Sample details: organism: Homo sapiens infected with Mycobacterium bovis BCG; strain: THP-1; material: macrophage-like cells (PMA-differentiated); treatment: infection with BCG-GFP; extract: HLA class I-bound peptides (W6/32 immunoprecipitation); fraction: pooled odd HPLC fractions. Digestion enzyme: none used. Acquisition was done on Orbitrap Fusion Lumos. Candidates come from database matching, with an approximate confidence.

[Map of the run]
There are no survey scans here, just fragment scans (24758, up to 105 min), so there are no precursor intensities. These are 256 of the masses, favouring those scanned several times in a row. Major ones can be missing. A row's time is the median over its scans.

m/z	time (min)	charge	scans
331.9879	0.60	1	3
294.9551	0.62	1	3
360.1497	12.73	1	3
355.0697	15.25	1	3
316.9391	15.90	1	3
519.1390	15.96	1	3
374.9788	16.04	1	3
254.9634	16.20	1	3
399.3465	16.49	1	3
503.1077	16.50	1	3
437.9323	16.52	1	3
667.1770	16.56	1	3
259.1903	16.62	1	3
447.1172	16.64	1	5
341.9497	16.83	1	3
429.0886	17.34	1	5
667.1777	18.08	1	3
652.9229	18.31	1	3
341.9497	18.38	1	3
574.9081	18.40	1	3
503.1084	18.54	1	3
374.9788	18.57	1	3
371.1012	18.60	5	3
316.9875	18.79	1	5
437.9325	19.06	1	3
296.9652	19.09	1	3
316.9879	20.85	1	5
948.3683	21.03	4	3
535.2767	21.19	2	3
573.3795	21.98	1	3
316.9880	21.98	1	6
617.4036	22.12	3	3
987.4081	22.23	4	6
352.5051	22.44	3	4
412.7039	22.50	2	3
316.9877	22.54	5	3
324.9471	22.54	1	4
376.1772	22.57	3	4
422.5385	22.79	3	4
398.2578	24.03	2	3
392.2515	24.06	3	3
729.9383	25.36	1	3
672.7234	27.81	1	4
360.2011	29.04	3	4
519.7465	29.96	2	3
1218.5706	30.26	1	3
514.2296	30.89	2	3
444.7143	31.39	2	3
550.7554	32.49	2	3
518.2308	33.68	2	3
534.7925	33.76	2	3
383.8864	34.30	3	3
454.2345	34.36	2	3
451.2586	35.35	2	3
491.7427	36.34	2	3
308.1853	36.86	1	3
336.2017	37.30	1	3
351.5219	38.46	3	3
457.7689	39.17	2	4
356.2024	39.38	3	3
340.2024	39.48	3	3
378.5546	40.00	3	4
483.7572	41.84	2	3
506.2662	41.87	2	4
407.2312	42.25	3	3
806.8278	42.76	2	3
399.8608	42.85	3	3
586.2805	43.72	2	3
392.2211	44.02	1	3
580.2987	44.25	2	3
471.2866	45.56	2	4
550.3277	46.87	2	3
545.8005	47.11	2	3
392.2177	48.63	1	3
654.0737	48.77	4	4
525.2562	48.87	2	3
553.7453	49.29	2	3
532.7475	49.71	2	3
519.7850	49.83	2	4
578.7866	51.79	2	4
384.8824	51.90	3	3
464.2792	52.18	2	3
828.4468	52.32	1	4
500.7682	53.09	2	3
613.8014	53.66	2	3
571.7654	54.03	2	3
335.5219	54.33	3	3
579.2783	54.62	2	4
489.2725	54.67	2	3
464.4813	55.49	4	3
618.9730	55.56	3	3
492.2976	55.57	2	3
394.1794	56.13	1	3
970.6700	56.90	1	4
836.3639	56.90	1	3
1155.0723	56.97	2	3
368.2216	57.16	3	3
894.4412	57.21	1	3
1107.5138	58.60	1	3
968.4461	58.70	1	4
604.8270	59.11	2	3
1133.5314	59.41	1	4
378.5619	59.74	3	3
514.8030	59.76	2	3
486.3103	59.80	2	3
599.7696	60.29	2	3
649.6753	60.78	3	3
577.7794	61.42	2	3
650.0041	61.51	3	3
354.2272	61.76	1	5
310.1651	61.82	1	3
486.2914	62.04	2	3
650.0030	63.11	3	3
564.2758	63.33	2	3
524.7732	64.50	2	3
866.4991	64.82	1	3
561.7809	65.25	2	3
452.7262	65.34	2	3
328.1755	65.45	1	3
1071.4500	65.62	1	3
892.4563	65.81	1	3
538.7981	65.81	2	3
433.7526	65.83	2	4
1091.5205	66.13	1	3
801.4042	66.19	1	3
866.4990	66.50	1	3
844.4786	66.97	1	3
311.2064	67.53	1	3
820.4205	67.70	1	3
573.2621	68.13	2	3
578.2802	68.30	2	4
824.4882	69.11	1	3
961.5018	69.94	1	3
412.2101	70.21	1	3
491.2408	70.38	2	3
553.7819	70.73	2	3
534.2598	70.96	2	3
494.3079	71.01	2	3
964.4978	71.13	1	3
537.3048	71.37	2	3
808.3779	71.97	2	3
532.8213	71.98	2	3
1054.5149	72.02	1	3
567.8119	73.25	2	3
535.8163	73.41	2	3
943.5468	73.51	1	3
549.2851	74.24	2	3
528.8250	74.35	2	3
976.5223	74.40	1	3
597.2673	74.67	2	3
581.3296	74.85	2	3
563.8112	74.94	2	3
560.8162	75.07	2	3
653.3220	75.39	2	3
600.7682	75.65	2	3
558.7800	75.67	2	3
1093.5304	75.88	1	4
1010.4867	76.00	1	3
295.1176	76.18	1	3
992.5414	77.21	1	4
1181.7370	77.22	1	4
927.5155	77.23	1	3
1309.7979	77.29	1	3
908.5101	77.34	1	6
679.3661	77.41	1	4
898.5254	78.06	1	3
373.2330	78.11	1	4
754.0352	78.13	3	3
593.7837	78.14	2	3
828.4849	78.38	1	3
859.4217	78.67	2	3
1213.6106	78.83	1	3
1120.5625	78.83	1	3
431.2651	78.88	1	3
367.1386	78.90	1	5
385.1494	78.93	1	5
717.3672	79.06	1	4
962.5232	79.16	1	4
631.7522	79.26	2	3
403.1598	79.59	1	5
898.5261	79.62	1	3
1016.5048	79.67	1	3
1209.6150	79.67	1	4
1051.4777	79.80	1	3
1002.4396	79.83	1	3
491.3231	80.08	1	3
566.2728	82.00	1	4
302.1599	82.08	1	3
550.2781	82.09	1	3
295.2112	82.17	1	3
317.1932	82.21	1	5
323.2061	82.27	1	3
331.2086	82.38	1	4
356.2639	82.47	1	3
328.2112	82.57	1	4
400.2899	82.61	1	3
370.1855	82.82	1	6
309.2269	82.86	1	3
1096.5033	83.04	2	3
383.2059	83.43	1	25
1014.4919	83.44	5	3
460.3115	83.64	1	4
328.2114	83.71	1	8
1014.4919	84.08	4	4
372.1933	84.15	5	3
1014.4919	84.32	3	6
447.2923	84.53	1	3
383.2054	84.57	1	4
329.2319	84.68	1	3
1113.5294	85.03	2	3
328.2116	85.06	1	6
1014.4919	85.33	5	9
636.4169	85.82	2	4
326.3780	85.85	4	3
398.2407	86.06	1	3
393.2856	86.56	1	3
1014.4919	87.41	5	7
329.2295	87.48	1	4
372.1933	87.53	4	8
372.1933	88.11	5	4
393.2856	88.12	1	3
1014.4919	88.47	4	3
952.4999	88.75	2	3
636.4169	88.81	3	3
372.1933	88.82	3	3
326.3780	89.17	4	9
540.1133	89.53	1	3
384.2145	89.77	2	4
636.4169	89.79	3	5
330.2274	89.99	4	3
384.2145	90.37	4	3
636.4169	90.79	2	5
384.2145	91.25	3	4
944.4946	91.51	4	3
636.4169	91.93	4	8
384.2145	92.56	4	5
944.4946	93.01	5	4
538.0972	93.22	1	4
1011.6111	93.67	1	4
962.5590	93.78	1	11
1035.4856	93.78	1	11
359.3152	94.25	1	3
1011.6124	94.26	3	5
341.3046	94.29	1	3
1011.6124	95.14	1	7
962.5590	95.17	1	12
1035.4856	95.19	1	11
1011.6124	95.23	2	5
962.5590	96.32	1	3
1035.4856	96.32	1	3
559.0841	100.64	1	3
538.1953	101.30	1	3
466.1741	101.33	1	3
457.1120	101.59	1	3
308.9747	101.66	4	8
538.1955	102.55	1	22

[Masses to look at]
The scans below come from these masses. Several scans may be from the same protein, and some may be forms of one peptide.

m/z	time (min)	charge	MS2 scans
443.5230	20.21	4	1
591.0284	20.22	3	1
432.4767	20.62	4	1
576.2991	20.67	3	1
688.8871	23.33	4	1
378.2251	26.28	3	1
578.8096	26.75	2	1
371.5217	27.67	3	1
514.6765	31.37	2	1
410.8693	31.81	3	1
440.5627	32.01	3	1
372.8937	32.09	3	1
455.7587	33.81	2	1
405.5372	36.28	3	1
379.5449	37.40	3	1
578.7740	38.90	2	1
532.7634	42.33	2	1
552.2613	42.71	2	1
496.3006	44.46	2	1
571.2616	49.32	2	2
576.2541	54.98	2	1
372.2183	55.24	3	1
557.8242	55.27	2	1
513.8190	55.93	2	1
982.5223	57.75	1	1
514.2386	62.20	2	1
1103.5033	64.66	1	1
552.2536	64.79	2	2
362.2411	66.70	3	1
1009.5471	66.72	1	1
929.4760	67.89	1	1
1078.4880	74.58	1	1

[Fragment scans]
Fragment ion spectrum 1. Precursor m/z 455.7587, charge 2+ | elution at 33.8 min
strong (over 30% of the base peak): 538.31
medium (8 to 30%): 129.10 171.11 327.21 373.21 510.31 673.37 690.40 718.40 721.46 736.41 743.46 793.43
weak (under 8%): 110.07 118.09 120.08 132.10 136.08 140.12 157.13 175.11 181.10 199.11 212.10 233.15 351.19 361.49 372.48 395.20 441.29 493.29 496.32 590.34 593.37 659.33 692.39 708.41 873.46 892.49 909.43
Leading candidate: RVAPNPTGV (probable)
Protein: Epidermal growth factor-like protein 7 (EGFL7, Q9UHF1, Homo sapiens)
Annotation: b5 538.31, b7 736.41, b8 793.43, a5 510.31, y4 373.21, int. VA 171.11, b3 327.21, b7-H2O 718.40, y2 175.11, a7 708.41, int. PT 199.11, y1 118.09, int. PN 212.10, int. PT-H2O 181.10

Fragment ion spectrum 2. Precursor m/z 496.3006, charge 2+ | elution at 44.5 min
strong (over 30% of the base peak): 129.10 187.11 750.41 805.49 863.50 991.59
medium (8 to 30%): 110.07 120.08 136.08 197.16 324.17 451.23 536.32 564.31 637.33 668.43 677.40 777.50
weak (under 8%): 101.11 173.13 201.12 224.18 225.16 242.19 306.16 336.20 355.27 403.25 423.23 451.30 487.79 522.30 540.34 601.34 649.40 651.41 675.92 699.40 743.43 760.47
Leading candidate: KLLDVVHPA (confident)
Protein: T-complex protein 1 subunit eta (CCT7, Q99832, Homo sapiens)
Annotation: y2 187.11, prec 991.59, b7 805.49, y7 750.41, y8 863.50, b6 668.43, a7 777.50, imm(H) 110.07, y3 324.17, y6 637.33, int. DVVH 451.23, y3-H2O 306.16, prec-NH3(2+) 487.79, y5 522.30, b7(2+) 403.25, b2 242.19, y4 423.23, b3 355.27, int. VVH 336.20, b2-H2O 224.18, b6-NH3 651.41, b2-NH3 225.16, a1 101.11

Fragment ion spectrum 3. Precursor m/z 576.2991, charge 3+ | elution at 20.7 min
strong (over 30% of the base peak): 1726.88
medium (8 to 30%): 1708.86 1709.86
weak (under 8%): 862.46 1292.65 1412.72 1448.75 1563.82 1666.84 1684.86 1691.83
Leading candidate: KGEHRQERRDRPY (probable)
Protein: RNA-binding protein EWS (EWSR1, Q01844, Homo sapiens)
Annotation: prec 1726.88, y10 1412.72, b11 1448.75, b10 1292.65, y6 862.46

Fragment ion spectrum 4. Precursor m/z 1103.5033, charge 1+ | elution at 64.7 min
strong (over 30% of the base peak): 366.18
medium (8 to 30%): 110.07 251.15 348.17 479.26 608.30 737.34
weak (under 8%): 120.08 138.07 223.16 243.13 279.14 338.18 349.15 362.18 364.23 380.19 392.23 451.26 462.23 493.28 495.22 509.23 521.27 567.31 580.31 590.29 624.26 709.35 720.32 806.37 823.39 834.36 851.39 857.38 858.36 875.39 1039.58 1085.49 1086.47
Leading candidate: DLHLEENSF (confident)
Protein: Zinc finger-containing ubiquitin peptidase 1 (ZUP1, Q96AP4, Homo sapiens)
Annotation: b3 366.18, imm(H) 110.07, b4 479.26, b5 608.30, int. LH 251.15, b6 737.34, y7 875.39, int. LH-CO 223.16, b7 851.39, int. HLEE 509.23, int. HLE-H2O 362.18, int. HLE 380.19, a5 580.31, a4 451.26, prec-NH3 1086.47, y7-NH3 858.36, int. LHL 364.23, prec-H2O 1085.49, a7 823.39, y7-H2O 857.38, a6 709.35, a3 338.18, y6-H2O 720.32, b5-H2O 590.29, y3-H2O 349.15, int. LE 243.13, b7-NH3 834.36, int. LHLE 493.28, imm(F) 120.08

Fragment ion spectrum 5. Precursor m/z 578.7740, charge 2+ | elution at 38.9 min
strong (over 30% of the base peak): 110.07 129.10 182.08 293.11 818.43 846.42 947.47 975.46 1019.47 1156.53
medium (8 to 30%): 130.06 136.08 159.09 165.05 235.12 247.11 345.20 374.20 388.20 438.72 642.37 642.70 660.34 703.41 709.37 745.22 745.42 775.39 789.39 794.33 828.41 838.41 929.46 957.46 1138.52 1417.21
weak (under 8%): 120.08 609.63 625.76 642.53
Leading candidate: HPKPEWAEY (confident)
Protein: [F-actin]-monooxygenase MICAL2 (MICAL2, O94851, Homo sapiens)
Annotation: b8 975.46, prec 1156.53, b7 846.42, y8 1019.47, a7 818.43, y2-H2O 293.11, imm(H) 110.07, a8 947.47, y1 182.08, b8-H2O 957.46, imm(Y) 136.08, b7-H2O 828.41, imm(W) 159.09, b2 235.12, b6 775.39, int. PKPEWA 709.37, b3-H2O 345.20, b6(2+) 388.20, y6 794.33

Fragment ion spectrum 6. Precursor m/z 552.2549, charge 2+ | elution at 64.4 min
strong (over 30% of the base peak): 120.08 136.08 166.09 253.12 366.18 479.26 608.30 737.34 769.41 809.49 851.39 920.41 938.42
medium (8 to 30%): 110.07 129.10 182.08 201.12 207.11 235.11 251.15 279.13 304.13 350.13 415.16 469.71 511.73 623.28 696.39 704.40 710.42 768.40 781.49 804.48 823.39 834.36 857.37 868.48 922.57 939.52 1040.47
The same neutral mass as scan 4, in a different charge state and at about the same time. Shared peaks include scan 4's b3, b4, b5, b6 and b7.
Leading candidate: DLHLEENSF (confident)
Protein: Zinc finger-containing ubiquitin peptidase 1 (ZUP1, Q96AP4, Homo sapiens)
Annotation: y1 166.09, imm(F) 120.08, b6 737.34, b3 366.18, b7 851.39, b5 608.30, b8-H2O 920.41, b8 938.42, b4 479.26, y2 253.12, y2-H2O 235.11, y7-H2O 857.37, a2 201.12, imm(H) 110.07, int. LH 251.15, b7-NH3 834.36, y3-NH3 350.13, a7 823.39, b8(2+) 469.71

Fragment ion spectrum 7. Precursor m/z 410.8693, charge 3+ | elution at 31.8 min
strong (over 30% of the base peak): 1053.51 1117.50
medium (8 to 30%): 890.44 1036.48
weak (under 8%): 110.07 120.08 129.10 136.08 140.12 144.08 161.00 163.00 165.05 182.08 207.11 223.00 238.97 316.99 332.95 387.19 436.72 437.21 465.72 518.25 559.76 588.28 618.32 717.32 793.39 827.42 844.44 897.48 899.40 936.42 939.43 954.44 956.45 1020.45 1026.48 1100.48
Leading candidate: LPM(+15.99)RERSYY (confident)
Protein: Signal recognition particle subunit SRP72 (SRP72, O76094, Homo sapiens)
Annotation: y8-CH4SO 1053.51, y8 1117.50, y7-CH4SO 956.45, imm(Y) 136.08, y8-NH3 1100.48, y7 1020.45, y6(2+) 437.21, y1 182.08, y5 717.32, y4 588.28

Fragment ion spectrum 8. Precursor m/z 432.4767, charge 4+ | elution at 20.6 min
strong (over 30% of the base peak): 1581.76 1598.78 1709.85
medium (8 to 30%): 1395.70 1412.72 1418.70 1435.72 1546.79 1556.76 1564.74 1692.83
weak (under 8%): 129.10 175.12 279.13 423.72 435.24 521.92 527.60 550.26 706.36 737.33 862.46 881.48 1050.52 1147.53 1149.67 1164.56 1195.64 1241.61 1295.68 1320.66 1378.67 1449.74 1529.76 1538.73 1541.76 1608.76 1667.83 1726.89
Leading candidate: KGEHRQERRDRPY (confident)
Protein: RNA-binding protein EWS (EWSR1, Q01844, Homo sapiens)
Annotation: y12 1598.78, y12-NH3 1581.76, y10 1412.72, y10-NH3 1395.70, y6 862.46, y11 1541.76, y4 550.26, y3 435.24, y2 279.13, y5 706.36

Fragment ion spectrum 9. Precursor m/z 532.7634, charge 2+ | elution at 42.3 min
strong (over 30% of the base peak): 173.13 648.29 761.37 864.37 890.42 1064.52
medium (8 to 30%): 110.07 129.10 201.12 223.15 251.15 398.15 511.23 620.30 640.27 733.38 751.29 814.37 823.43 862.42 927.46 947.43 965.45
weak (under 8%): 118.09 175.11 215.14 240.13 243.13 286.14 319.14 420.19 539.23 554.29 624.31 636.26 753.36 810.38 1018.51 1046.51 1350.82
Leading candidate: HIMEHLEGV (confident)
Protein: Multiple coagulation factor deficiency protein 2 (MCFD2, Q8NI22, Homo sapiens)
Annotation: b5 648.29, b7 890.42, prec 1064.52, b6 761.37, imm(H) 110.07, b8 947.43, a5 620.30, b4 511.23, a2 223.15, b2 251.15, y7 814.37, y8 927.46, a7 862.42, a6 733.38, int. MEH 398.15, y3-H2O 286.14, y5 554.29, int. LE 243.13, y2 175.11, y1 118.09, int. LE-CO 215.14

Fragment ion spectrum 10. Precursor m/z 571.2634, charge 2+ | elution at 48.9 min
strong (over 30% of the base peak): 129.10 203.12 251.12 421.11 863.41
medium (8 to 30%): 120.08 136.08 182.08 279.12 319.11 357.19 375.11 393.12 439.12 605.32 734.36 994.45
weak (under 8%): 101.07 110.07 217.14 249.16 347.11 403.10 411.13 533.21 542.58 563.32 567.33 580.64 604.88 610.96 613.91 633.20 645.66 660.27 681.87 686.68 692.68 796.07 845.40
Leading candidate: FMEETERSL (confident)
Protein: T-complex protein 1 subunit eta (CCT7, Q99832, Homo sapiens)
Annotation: y7 863.41, a2 251.12, imm(F) 120.08, y8 994.45, y5 605.32, y6 734.36, b2 279.12, y7-H2O 845.40

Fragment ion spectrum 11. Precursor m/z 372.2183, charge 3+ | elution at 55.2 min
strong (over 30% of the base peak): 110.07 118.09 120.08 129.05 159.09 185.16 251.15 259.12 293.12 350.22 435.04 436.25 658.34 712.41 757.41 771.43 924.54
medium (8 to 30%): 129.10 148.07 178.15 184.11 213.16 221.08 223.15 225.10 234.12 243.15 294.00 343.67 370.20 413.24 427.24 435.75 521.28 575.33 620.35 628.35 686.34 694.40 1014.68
Leading candidate: VLHSKFWVV (probable)
Protein: 5'-3' exonuclease PLD4 (PLD4, Q96BZ4, Homo sapiens)
Annotation: imm(W) 159.09, y1 118.09, imm(H) 110.07, a2 185.16, b6 712.41, imm(F) 120.08, b3 350.22, b6-H2O 694.40, b2 213.16

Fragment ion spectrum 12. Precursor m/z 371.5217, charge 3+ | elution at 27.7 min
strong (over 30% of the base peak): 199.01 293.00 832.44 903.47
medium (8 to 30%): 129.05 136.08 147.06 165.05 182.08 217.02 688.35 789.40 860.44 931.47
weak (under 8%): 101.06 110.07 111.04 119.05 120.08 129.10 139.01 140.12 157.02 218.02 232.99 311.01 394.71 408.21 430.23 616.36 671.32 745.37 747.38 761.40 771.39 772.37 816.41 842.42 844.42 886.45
Leading candidate: RPYRDTAAY (confident)
Protein: Protein FMC1 homolog (FMC1, Q96HJ9, Homo sapiens)
Annotation: a8 903.47, a7 832.44, imm(Y) 136.08, b7 860.44, b5 688.35, y1 182.08, b6 789.40, b8 931.47, a6 761.40, b5-NH3 671.32, b6-H2O 771.39, b6-NH3 772.37, b7-H2O 842.42

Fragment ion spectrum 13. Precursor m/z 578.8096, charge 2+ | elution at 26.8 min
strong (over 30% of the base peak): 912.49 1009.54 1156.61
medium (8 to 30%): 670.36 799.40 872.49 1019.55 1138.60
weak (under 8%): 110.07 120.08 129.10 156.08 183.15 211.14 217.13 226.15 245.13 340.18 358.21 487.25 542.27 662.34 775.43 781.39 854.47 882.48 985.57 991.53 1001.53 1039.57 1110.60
Leading candidate: FPIEKTREH (confident)
Protein: RNA polymerase II subunit A C-terminal domain phosphatase (CTDP1, Q9Y5B0, Homo sapiens)
Annotation: prec 1156.61, y8 1009.54, y7 912.49, y6 799.40, b7 872.49, y5 670.36, b8 1001.53, b2 245.13, a2 217.13, y4 542.27, y8-H2O 991.53, imm(F) 120.08, int. PI-CO 183.15, b4 487.25, y1 156.08, b3 358.21, int. PI 211.14, int. PIE 340.18, y6-H2O 781.39, imm(H) 110.07

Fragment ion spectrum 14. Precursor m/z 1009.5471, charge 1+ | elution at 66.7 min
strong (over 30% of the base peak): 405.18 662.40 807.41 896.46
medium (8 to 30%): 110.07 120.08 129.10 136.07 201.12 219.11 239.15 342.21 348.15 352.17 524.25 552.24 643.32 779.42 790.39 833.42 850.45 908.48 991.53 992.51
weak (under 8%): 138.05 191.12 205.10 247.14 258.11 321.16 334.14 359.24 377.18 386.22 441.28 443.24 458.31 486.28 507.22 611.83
Leading candidate: FAEGFVRAL (confident)
Protein: Transcription factor Jun (JUN, P05412, Homo sapiens)
Annotation: y6 662.40, b7 807.41, b4 405.18, a5 524.25, imm(F) 120.08, a7 779.42, b5 552.24, prec-NH3 992.51, b2 219.11, prec-H2O 991.53, b7-NH3 790.39, b3 348.15, int. EGF 334.14, a2 191.12, y3 359.24, int. AEG 258.11, y4-NH3 441.28, int. FV 247.14, int. GF 205.10, y4 458.31, a4 377.18

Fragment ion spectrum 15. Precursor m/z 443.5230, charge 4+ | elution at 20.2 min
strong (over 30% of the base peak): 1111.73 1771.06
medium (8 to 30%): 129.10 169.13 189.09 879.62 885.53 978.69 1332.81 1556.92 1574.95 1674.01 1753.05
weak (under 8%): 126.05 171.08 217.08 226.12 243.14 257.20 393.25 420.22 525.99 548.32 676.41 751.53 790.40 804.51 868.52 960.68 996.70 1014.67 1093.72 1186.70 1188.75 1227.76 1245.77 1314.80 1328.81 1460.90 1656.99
Leading candidate: PVNKSGGKAKKKKWSK (confident)
Protein: Small ribosomal subunit protein eS25 (RPS25, P62851, Homo sapiens)
Annotation: prec 1771.06, y12 1332.81, y1-H2O 129.10, y14 1574.95, y15 1674.01, a2 169.13, y14-H2O 1556.92, y12-H2O 1314.80, y11 1245.77, y13 1460.90, y15-NH3 1656.99, y3 420.22, y10 1188.75, y4 548.32, y5 676.41, y11-H2O 1227.76, y6 804.51, int. GGK 243.14

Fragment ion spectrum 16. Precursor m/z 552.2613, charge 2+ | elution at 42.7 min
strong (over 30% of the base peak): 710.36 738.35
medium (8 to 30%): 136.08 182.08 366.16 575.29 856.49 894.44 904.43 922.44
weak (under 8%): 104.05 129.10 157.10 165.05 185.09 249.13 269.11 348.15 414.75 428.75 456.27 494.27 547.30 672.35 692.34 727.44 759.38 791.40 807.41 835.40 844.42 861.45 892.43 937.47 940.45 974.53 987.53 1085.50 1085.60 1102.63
Leading candidate: YPRSAYPSY (confident)
Protein: Mitogen-activated protein kinase kinase kinase 8 (MAP3K8, P41279, Homo sapiens)
Annotation: b6 738.35, a6 710.36, b8 922.44, y3 366.16, b5 575.29, imm(Y) 136.08, a8 894.44, b8-H2O 904.43, y1 182.08, int. PS 185.09, int. PRSAYP 672.35, y8 940.45, a7 807.41, b7 835.40, y2 269.11, a5 547.30, y3-H2O 348.15, int. PS-CO 157.10

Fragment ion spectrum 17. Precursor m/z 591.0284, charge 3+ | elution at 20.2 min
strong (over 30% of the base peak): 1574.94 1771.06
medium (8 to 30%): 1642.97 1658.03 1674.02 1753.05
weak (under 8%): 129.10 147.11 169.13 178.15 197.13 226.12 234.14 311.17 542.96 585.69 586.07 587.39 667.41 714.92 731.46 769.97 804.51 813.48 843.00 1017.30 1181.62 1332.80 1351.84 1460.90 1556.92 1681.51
The same neutral mass as scan 15, in a different charge state and at about the same time. Shared peaks include scan 15's y6, y12, y13, y14 and y15.
Leading candidate: PVNKSGGKAKKKKWSK (confident)
Protein: Small ribosomal subunit protein eS25 (RPS25, P62851, Homo sapiens)
Annotation: prec 1771.06, y14 1574.94, y15 1674.02, y12 1332.80, a2 169.13, y14-H2O 1556.92, y1-H2O 129.10, y13 1460.90, b2 197.13, b13 1351.84, y6 804.51, y1 147.11, y2 234.14, b3 311.17

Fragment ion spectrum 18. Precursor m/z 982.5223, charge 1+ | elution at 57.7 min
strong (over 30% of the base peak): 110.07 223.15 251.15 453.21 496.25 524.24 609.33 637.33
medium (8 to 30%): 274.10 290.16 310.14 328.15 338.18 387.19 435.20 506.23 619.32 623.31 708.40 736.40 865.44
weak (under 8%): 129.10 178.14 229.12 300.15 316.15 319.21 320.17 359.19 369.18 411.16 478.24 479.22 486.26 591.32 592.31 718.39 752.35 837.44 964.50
Leading candidate: HLSDAIVEV (confident)
Protein: Late secretory pathway protein AVL9 homolog (AVL9, Q8NBF6, Homo sapiens)
Annotation: b5 524.24, b2 251.15, b6 637.33, a2 223.15, a6 609.33, b4 453.21, imm(H) 110.07, a5 496.25, b7 736.40, int. LSDA 387.19, int. SDA 274.10, b8 865.44, b6-H2O 619.32, b5-H2O 506.23, a7 708.40, b3 338.18, b4-H2O 435.20, prec-H2O 964.50, b7-H2O 718.39, int. LSD 316.15, y2-H2O 229.12, a8 837.44, int. DAI 300.15

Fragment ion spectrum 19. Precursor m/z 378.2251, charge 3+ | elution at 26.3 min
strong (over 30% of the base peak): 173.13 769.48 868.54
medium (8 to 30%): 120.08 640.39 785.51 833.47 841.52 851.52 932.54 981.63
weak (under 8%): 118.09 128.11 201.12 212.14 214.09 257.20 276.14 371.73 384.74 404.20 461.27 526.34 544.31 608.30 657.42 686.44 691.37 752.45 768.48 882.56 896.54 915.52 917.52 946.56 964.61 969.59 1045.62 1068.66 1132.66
Leading candidate: SIM(+15.99)KNLRRV (confident)
Protein: L-lactate dehydrogenase A chain (LDHA, P00338, Homo sapiens)
Annotation: y7-CH4SO 868.54, a2 173.13, y7 932.54, y6 785.51, y8-CH4SO 981.63, y5-NH3 640.39, y8 1045.62, y7-NH3 915.52, y5 657.42, y6-NH3(2+) 384.74, prec 1132.66, y1 118.09, b2 201.12, y4-NH3 526.34, y6-NH3 768.48

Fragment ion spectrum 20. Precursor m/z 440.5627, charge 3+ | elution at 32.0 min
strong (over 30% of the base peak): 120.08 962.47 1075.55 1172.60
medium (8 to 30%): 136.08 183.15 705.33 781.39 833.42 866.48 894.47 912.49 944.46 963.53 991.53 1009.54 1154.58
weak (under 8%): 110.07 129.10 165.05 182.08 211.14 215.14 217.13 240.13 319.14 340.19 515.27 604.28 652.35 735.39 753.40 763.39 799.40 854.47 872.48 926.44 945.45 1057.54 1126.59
Against scan 13, this peptide measures about 163.06 Da heavier. Shifted by that mass: that scan's y1 to 319.14 (y2 here), y4 to 705.33 (y5 here), y5 to 833.42 (y6 here), y6 to 962.47 (y7 here), y7 to 1075.55 (y8 here).
Leading candidate: FPIEKTREHY (confident)
Protein: RNA polymerase II subunit A C-terminal domain phosphatase (CTDP1, Q9Y5B0, Homo sapiens)
Annotation: y9 1172.60, y7 962.47, y8 1075.55, imm(F) 120.08, y6 833.42, int. PI-CO 183.15, y7-H2O 944.46, y5 705.33, imm(Y) 136.08, y9-H2O 1154.58, int. PI 211.14, y1 182.08, y8-H2O 1057.54, y7-NH3 945.45, a2 217.13, y2 319.14, y4 604.28, int. PIE 340.19, imm(H) 110.07

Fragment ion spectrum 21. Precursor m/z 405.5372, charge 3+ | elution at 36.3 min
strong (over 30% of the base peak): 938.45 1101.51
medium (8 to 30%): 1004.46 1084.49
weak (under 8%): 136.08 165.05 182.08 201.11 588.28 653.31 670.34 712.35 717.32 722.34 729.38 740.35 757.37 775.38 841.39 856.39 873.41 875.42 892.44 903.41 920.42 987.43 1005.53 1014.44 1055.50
Against scan 7, this peptide measures about 16.00 Da lighter. Shared peaks include that scan's y1, y4 and y5. Shifted by that mass: scan 7's y7 to 1004.46, y8 to 1101.51.
Leading candidate: LPMRERSYY (confident)
Protein: Signal recognition particle subunit SRP72 (SRP72, O76094, Homo sapiens)
Annotation: y8 1101.51, y7 1004.46, y8-NH3 1084.49, y7-NH3 987.43, imm(Y) 136.08, y6-NH3 856.39, int. PMRER 670.34, y1 182.08, int. PMRERS 757.37, y5 717.32, y6 873.41, y4 588.28

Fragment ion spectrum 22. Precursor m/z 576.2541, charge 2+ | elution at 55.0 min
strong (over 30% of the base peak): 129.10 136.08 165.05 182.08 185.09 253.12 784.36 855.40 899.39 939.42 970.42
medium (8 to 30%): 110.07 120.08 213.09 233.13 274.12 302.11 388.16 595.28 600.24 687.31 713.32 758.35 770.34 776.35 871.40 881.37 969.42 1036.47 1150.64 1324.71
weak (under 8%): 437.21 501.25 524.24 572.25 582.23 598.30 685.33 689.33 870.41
Leading candidate: DPYSHLGEAY (confident)
Protein: Transcription factor AP-2 gamma (TFAP2C, Q92754, Homo sapiens)
Annotation: y1 182.08, b8 899.39, imm(Y) 136.08, b9 970.42, y8 939.42, y2 253.12, a2 185.09, y7-H2O 758.35, a8 871.40, y7 776.35, b6 713.32, y9 1036.47, b7 770.34, b5 600.24, b8-H2O 881.37, b2 213.09, int. YSH 388.16, imm(H) 110.07, a6 685.33, int. HLGE 437.21, b5-H2O 582.23, int. YSHL 501.25, a5 572.25, int. PYSHL 598.30

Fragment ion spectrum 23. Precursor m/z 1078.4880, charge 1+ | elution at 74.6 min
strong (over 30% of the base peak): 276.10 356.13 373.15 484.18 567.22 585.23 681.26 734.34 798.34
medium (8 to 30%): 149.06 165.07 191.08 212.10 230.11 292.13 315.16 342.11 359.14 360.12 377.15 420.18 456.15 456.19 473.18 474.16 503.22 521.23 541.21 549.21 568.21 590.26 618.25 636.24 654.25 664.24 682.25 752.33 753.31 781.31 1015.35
Leading candidate: (-17.03)-QPM(+15.99)QTNVVY (confident)
Protein: Nuclear factor of activated T-cells, cytoplasmic 3 (NFATC3, Q12968, Homo sapiens)
Annotation: b3 356.13, b7 798.34, int. PM(+15.99)Q 373.15, b5 585.23, b5-H2O 567.22, b4 484.18, int. M(+15.99)Q 276.10, b7-CH4SO 734.34, b6-H2O 681.26, int. M(+15.99)QT-H2O 359.14, b6-NH3 682.25, b5-NH3 568.21, int. TNV 315.16, b5-CH4SO 521.23, int. M(+15.99)QT 377.15, b4-CH4SO 420.18, b7-NH3 781.31, int. QT-H2O 212.10, int. QT 230.11, a4 456.19, b3-CH4SO 292.13

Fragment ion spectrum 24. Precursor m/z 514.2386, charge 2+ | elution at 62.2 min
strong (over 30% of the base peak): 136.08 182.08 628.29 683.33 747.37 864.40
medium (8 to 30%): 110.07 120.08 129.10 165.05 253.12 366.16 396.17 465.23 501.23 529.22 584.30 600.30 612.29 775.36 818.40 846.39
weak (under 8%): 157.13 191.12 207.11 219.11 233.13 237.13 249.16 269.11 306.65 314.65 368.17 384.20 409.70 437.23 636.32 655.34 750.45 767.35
Leading candidate: YPMHVFAY (confident)
Protein: Peptidyl-glycine alpha-amidating monooxygenase (PAM, P19021, Homo sapiens)
Annotation: imm(Y) 136.08, y1 182.08, int. PMHVFA 683.33, a6 747.37, b5 628.29, y7 864.40, int. PMHV 465.23, y2 253.12, b7 846.39, int. PMHVF 612.29, b6 775.36, imm(F) 120.08, b4 529.22, int. PMH 366.16, a5 600.30, a7 818.40, a4 501.23, imm(H) 110.07, int. HV 237.13, int. MHV 368.17, int. FA 219.11, int. FA-CO 191.12, b5(2+) 314.65, y5 636.32, int. HVF 384.20, y6 767.35, int. MH 269.11, a2 233.13

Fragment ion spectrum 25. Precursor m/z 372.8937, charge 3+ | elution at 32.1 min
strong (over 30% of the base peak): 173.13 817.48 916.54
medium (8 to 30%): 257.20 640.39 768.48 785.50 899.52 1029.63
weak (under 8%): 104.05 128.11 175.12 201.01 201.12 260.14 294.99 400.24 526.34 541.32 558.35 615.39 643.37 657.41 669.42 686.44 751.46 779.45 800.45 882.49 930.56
Against scan 19, this peptide measures about 15.99 Da lighter. Recurring here: that scan's b2, y5 and y6. Shifted by that mass: scan 19's y7 to 916.54, y8 to 1029.63.
Leading candidate: SIMKNLRRV (confident)
Protein: L-lactate dehydrogenase A chain (LDHA, P00338, Homo sapiens)
Annotation: y7 916.54, a2 173.13, y6 785.50, y5-NH3 640.39, y7-NH3 899.52, y8 1029.63, y6-NH3 768.48, y5 657.41, imm(M) 104.05, b2 201.12, y4-NH3 526.34, int. MK 260.14

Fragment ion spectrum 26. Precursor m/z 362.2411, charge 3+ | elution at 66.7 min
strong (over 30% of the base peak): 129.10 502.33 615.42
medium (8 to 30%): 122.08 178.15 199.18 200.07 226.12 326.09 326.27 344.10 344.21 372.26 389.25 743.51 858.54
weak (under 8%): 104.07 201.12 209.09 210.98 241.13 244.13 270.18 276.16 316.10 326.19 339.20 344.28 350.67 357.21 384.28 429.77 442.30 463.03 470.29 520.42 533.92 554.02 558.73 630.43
Leading candidate: LLDKLLTRL (confident)
Protein: Chromodomain-helicase-DNA-binding protein 2 (CHD2, O14647, Homo sapiens)
Annotation: y5 615.42, y4 502.33, y3 389.25, y6 743.51, y7 858.54, a2 199.18, y6(2+) 372.26, int. DK 244.13, y7(2+) 429.77, int. LDK 357.21, b4 470.29, a4 442.30

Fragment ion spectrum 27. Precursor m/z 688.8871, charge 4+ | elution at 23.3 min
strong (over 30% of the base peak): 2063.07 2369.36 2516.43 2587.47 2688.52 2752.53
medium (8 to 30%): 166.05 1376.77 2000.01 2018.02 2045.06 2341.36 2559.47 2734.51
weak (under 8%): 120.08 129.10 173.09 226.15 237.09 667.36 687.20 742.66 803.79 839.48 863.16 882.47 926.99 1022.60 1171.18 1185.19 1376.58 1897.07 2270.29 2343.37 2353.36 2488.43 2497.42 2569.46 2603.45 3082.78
Leading candidate: (+42.01)-SSKKAKTKTTKKRPQRATSNVFAM(+15.99) (possible)
Protein: Myosin regulatory light chain 12B (MYL12B, O14950, Homo sapiens), if the peptide is right
Annotation: prec 2752.53, b23 2587.47, b22 2516.43, b21 2369.36, a21 2341.36, prec(2+) 1376.77, a23 2559.47, y1 166.05, a22 2488.43, b20 2270.29, y2 237.09, b23-H2O 2569.46, b23(3+) 863.16, b21(2+) 1185.19, b22(3+) 839.48, b3(2+) 173.09, imm(F) 120.08

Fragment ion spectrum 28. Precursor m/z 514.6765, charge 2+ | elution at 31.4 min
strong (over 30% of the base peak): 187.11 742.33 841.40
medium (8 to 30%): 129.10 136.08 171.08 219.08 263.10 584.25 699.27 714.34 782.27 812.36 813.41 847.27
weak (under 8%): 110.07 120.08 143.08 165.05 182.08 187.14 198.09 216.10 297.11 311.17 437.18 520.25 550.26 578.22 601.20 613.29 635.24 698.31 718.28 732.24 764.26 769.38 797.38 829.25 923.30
Leading candidate: DMM(+15.99)GHGSDY (probable)
Protein: X-ray repair cross-complementing protein 6 (XRCC6, P12956, Homo sapiens)
Annotation: y7 782.27, imm(Y) 136.08, a2 219.08, b8 847.27, y1 182.08, y6 635.24, imm(H) 110.07, b8-H2O 829.25, y7-CH4SO 718.28, y7-H2O 764.26, y5 578.22, b7 732.24, y2 297.11

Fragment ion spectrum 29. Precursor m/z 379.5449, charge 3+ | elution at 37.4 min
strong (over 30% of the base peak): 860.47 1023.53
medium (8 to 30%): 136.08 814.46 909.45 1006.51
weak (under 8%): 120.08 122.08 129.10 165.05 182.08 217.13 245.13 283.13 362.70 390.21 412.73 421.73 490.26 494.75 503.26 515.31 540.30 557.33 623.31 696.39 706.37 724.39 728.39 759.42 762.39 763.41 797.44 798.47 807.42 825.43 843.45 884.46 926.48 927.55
Leading candidate: IPFRRPSTY (confident)
Protein: General transcription factor II-I (GTF2I, P78347, Homo sapiens)
Annotation: y8 1023.53, y8-NH3 1006.51, y7-NH3 909.45, imm(Y) 136.08, y7 926.48, y1 182.08, int. PF 245.13, y6-NH3 762.39, int. PF-CO 217.13, int. PFRR 557.33, imm(F) 120.08, y8-H2O(2+) 503.26, y2 283.13, y6(2+) 390.21, y5 623.31

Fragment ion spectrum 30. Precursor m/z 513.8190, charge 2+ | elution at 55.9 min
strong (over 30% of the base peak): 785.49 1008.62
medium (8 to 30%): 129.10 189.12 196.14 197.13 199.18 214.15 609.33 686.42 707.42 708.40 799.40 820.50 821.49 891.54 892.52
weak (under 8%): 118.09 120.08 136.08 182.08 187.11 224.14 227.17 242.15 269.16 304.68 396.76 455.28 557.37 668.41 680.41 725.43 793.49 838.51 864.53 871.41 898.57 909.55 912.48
Leading candidate: QIVERVIAV (confident)
Protein: Chromodomain-helicase-DNA-binding protein 2 (CHD2, O14647, Homo sapiens)
Annotation: y7 785.49, b7-NH3 821.49, b6-NH3 708.40, y6 686.42, b7-H2O 820.50, b8-H2O 891.54, b8-NH3 892.52, a2 214.15, y2 189.12, b5-NH3 609.33, b6-H2O 707.42, y1 118.09, b7 838.51, b2-H2O 224.14, y6-H2O 668.41, y8 898.57, b8(2+) 455.28, y5 557.37, b8 909.55, b6 725.43, b2 242.15, b5-H2O(2+) 304.68

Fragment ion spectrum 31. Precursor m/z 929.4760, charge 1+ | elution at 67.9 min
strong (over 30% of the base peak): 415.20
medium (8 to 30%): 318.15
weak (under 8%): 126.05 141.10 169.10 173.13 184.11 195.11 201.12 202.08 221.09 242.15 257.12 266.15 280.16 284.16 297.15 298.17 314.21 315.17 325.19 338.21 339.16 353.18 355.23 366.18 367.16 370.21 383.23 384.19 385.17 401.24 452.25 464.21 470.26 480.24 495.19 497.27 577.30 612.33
Leading candidate: SLISNPPAM (confident)
Protein: Nck-associated protein 1-like (NCKAP1L, P55160, Homo sapiens)
Annotation: y4 415.20, y3 318.15, b2 201.12, int. PPA 266.15, int. PA 169.10, a2 173.13, b3 314.21, int. PP 195.11, b4-H2O 383.23, y2 221.09, int. SN 202.08, b6 612.33, int. ISN 315.17, int. ISN-H2O 297.15, b4 401.24, int. PA-CO 141.10, b5-H2O 497.27

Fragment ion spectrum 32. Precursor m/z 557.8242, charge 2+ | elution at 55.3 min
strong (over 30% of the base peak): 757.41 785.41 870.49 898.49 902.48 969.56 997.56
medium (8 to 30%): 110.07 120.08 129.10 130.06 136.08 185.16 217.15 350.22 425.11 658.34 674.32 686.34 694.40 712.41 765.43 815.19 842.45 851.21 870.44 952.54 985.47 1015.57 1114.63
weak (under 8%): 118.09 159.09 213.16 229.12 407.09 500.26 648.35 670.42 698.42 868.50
Same neutral mass as scan 11, in a different charge state and at about the same time. Shared peaks include scan 11's b2, b3, b6 and y1.
Leading candidate: VLHSKFWVV (confident)
Protein: 5'-3' exonuclease PLD4 (PLD4, Q96BZ4, Homo sapiens)
Annotation: y7 902.48, a8 969.56, b7 898.49, b8 997.56, a7 870.49, y8 1015.57, a2 185.16, y6 765.43, imm(H) 110.07, b3 350.22, prec 1114.63, b6 712.41, y2 217.15, imm(F) 120.08, b6-H2O 694.40, imm(W) 159.09, int. HSKF 500.26, y1 118.09, b2 213.16

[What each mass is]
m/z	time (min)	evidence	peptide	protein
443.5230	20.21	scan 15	PVNKSGGKAKKKKWSK	RPS25
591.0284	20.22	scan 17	PVNKSGGKAKKKKWSK	RPS25
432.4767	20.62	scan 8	KGEHRQERRDRPY	EWSR1
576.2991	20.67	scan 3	KGEHRQERRDRPY	EWSR1
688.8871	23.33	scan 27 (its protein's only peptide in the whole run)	(+42.01)-SSKKAKTKTTKKRPQRATSNVFAM(+15.99) (uncertain)	MYL12B, if the peptide is right (rests on one peptide)
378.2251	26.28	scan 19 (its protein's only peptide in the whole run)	SIM(+15.99)KNLRRV	LDHA (rests on one peptide)
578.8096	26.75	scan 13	FPIEKTREH	CTDP1
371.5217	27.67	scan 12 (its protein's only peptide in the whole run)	RPYRDTAAY	FMC1 (rests on one peptide)
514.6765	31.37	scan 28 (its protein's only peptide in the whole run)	DMM(+15.99)GHGSDY	XRCC6 (rests on one peptide)
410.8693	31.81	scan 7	LPM(+15.99)RERSYY	SRP72
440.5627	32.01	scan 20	FPIEKTREHY	CTDP1
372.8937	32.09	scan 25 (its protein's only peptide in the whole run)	SIMKNLRRV	LDHA (rests on one peptide)
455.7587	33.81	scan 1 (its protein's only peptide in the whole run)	RVAPNPTGV	EGFL7 (rests on one peptide)
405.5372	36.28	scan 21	LPMRERSYY	SRP72
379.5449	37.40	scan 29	IPFRRPSTY	GTF2I
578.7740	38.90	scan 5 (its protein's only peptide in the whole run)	HPKPEWAEY	MICAL2 (rests on one peptide)
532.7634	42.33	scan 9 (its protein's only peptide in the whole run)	HIMEHLEGV	MCFD2 (rests on one peptide)
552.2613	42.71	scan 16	YPRSAYPSY	MAP3K8
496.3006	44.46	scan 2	KLLDVVHPA	CCT7
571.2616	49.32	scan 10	FMEETERSL	CCT7
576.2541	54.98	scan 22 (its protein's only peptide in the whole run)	DPYSHLGEAY	TFAP2C (rests on one peptide)
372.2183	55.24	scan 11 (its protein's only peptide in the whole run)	VLHSKFWVV	PLD4 (rests on one peptide)
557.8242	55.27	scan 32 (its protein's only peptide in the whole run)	VLHSKFWVV	PLD4 (rests on one peptide)
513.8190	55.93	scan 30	QIVERVIAV	CHD2
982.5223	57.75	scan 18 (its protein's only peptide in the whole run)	HLSDAIVEV	AVL9 (rests on one peptide)
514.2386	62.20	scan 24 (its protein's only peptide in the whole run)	YPMHVFAY	PAM (rests on one peptide)
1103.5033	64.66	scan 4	DLHLEENSF	ZUP1
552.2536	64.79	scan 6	DLHLEENSF	ZUP1
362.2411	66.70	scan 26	LLDKLLTRL	CHD2
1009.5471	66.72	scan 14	FAEGFVRAL	JUN
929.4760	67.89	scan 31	SLISNPPAM	NCKAP1L
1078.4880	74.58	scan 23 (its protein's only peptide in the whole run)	(-17.03)-QPM(+15.99)QTNVVY	NFATC3 (rests on one peptide)

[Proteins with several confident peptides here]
- Scans 2 and 10: 2 peptides of T-complex protein 1 subunit eta (CCT7, Q99832, Homo sapiens). These scans cover residues 67-75 and 381-389 of its 543 residues.
- Scans 13 and 20: 2 peptides of RNA polymerase II subunit A C-terminal domain phosphatase (CTDP1, Q9Y5B0, Homo sapiens). These scans cover residues 649-658 of its 961 residues.
- Scans 26 and 30: 2 peptides of Chromodomain-helicase-DNA-binding protein 2 (CHD2, O14647, Homo sapiens). These scans cover residues 378-386 and 795-803 of its 1828 residues.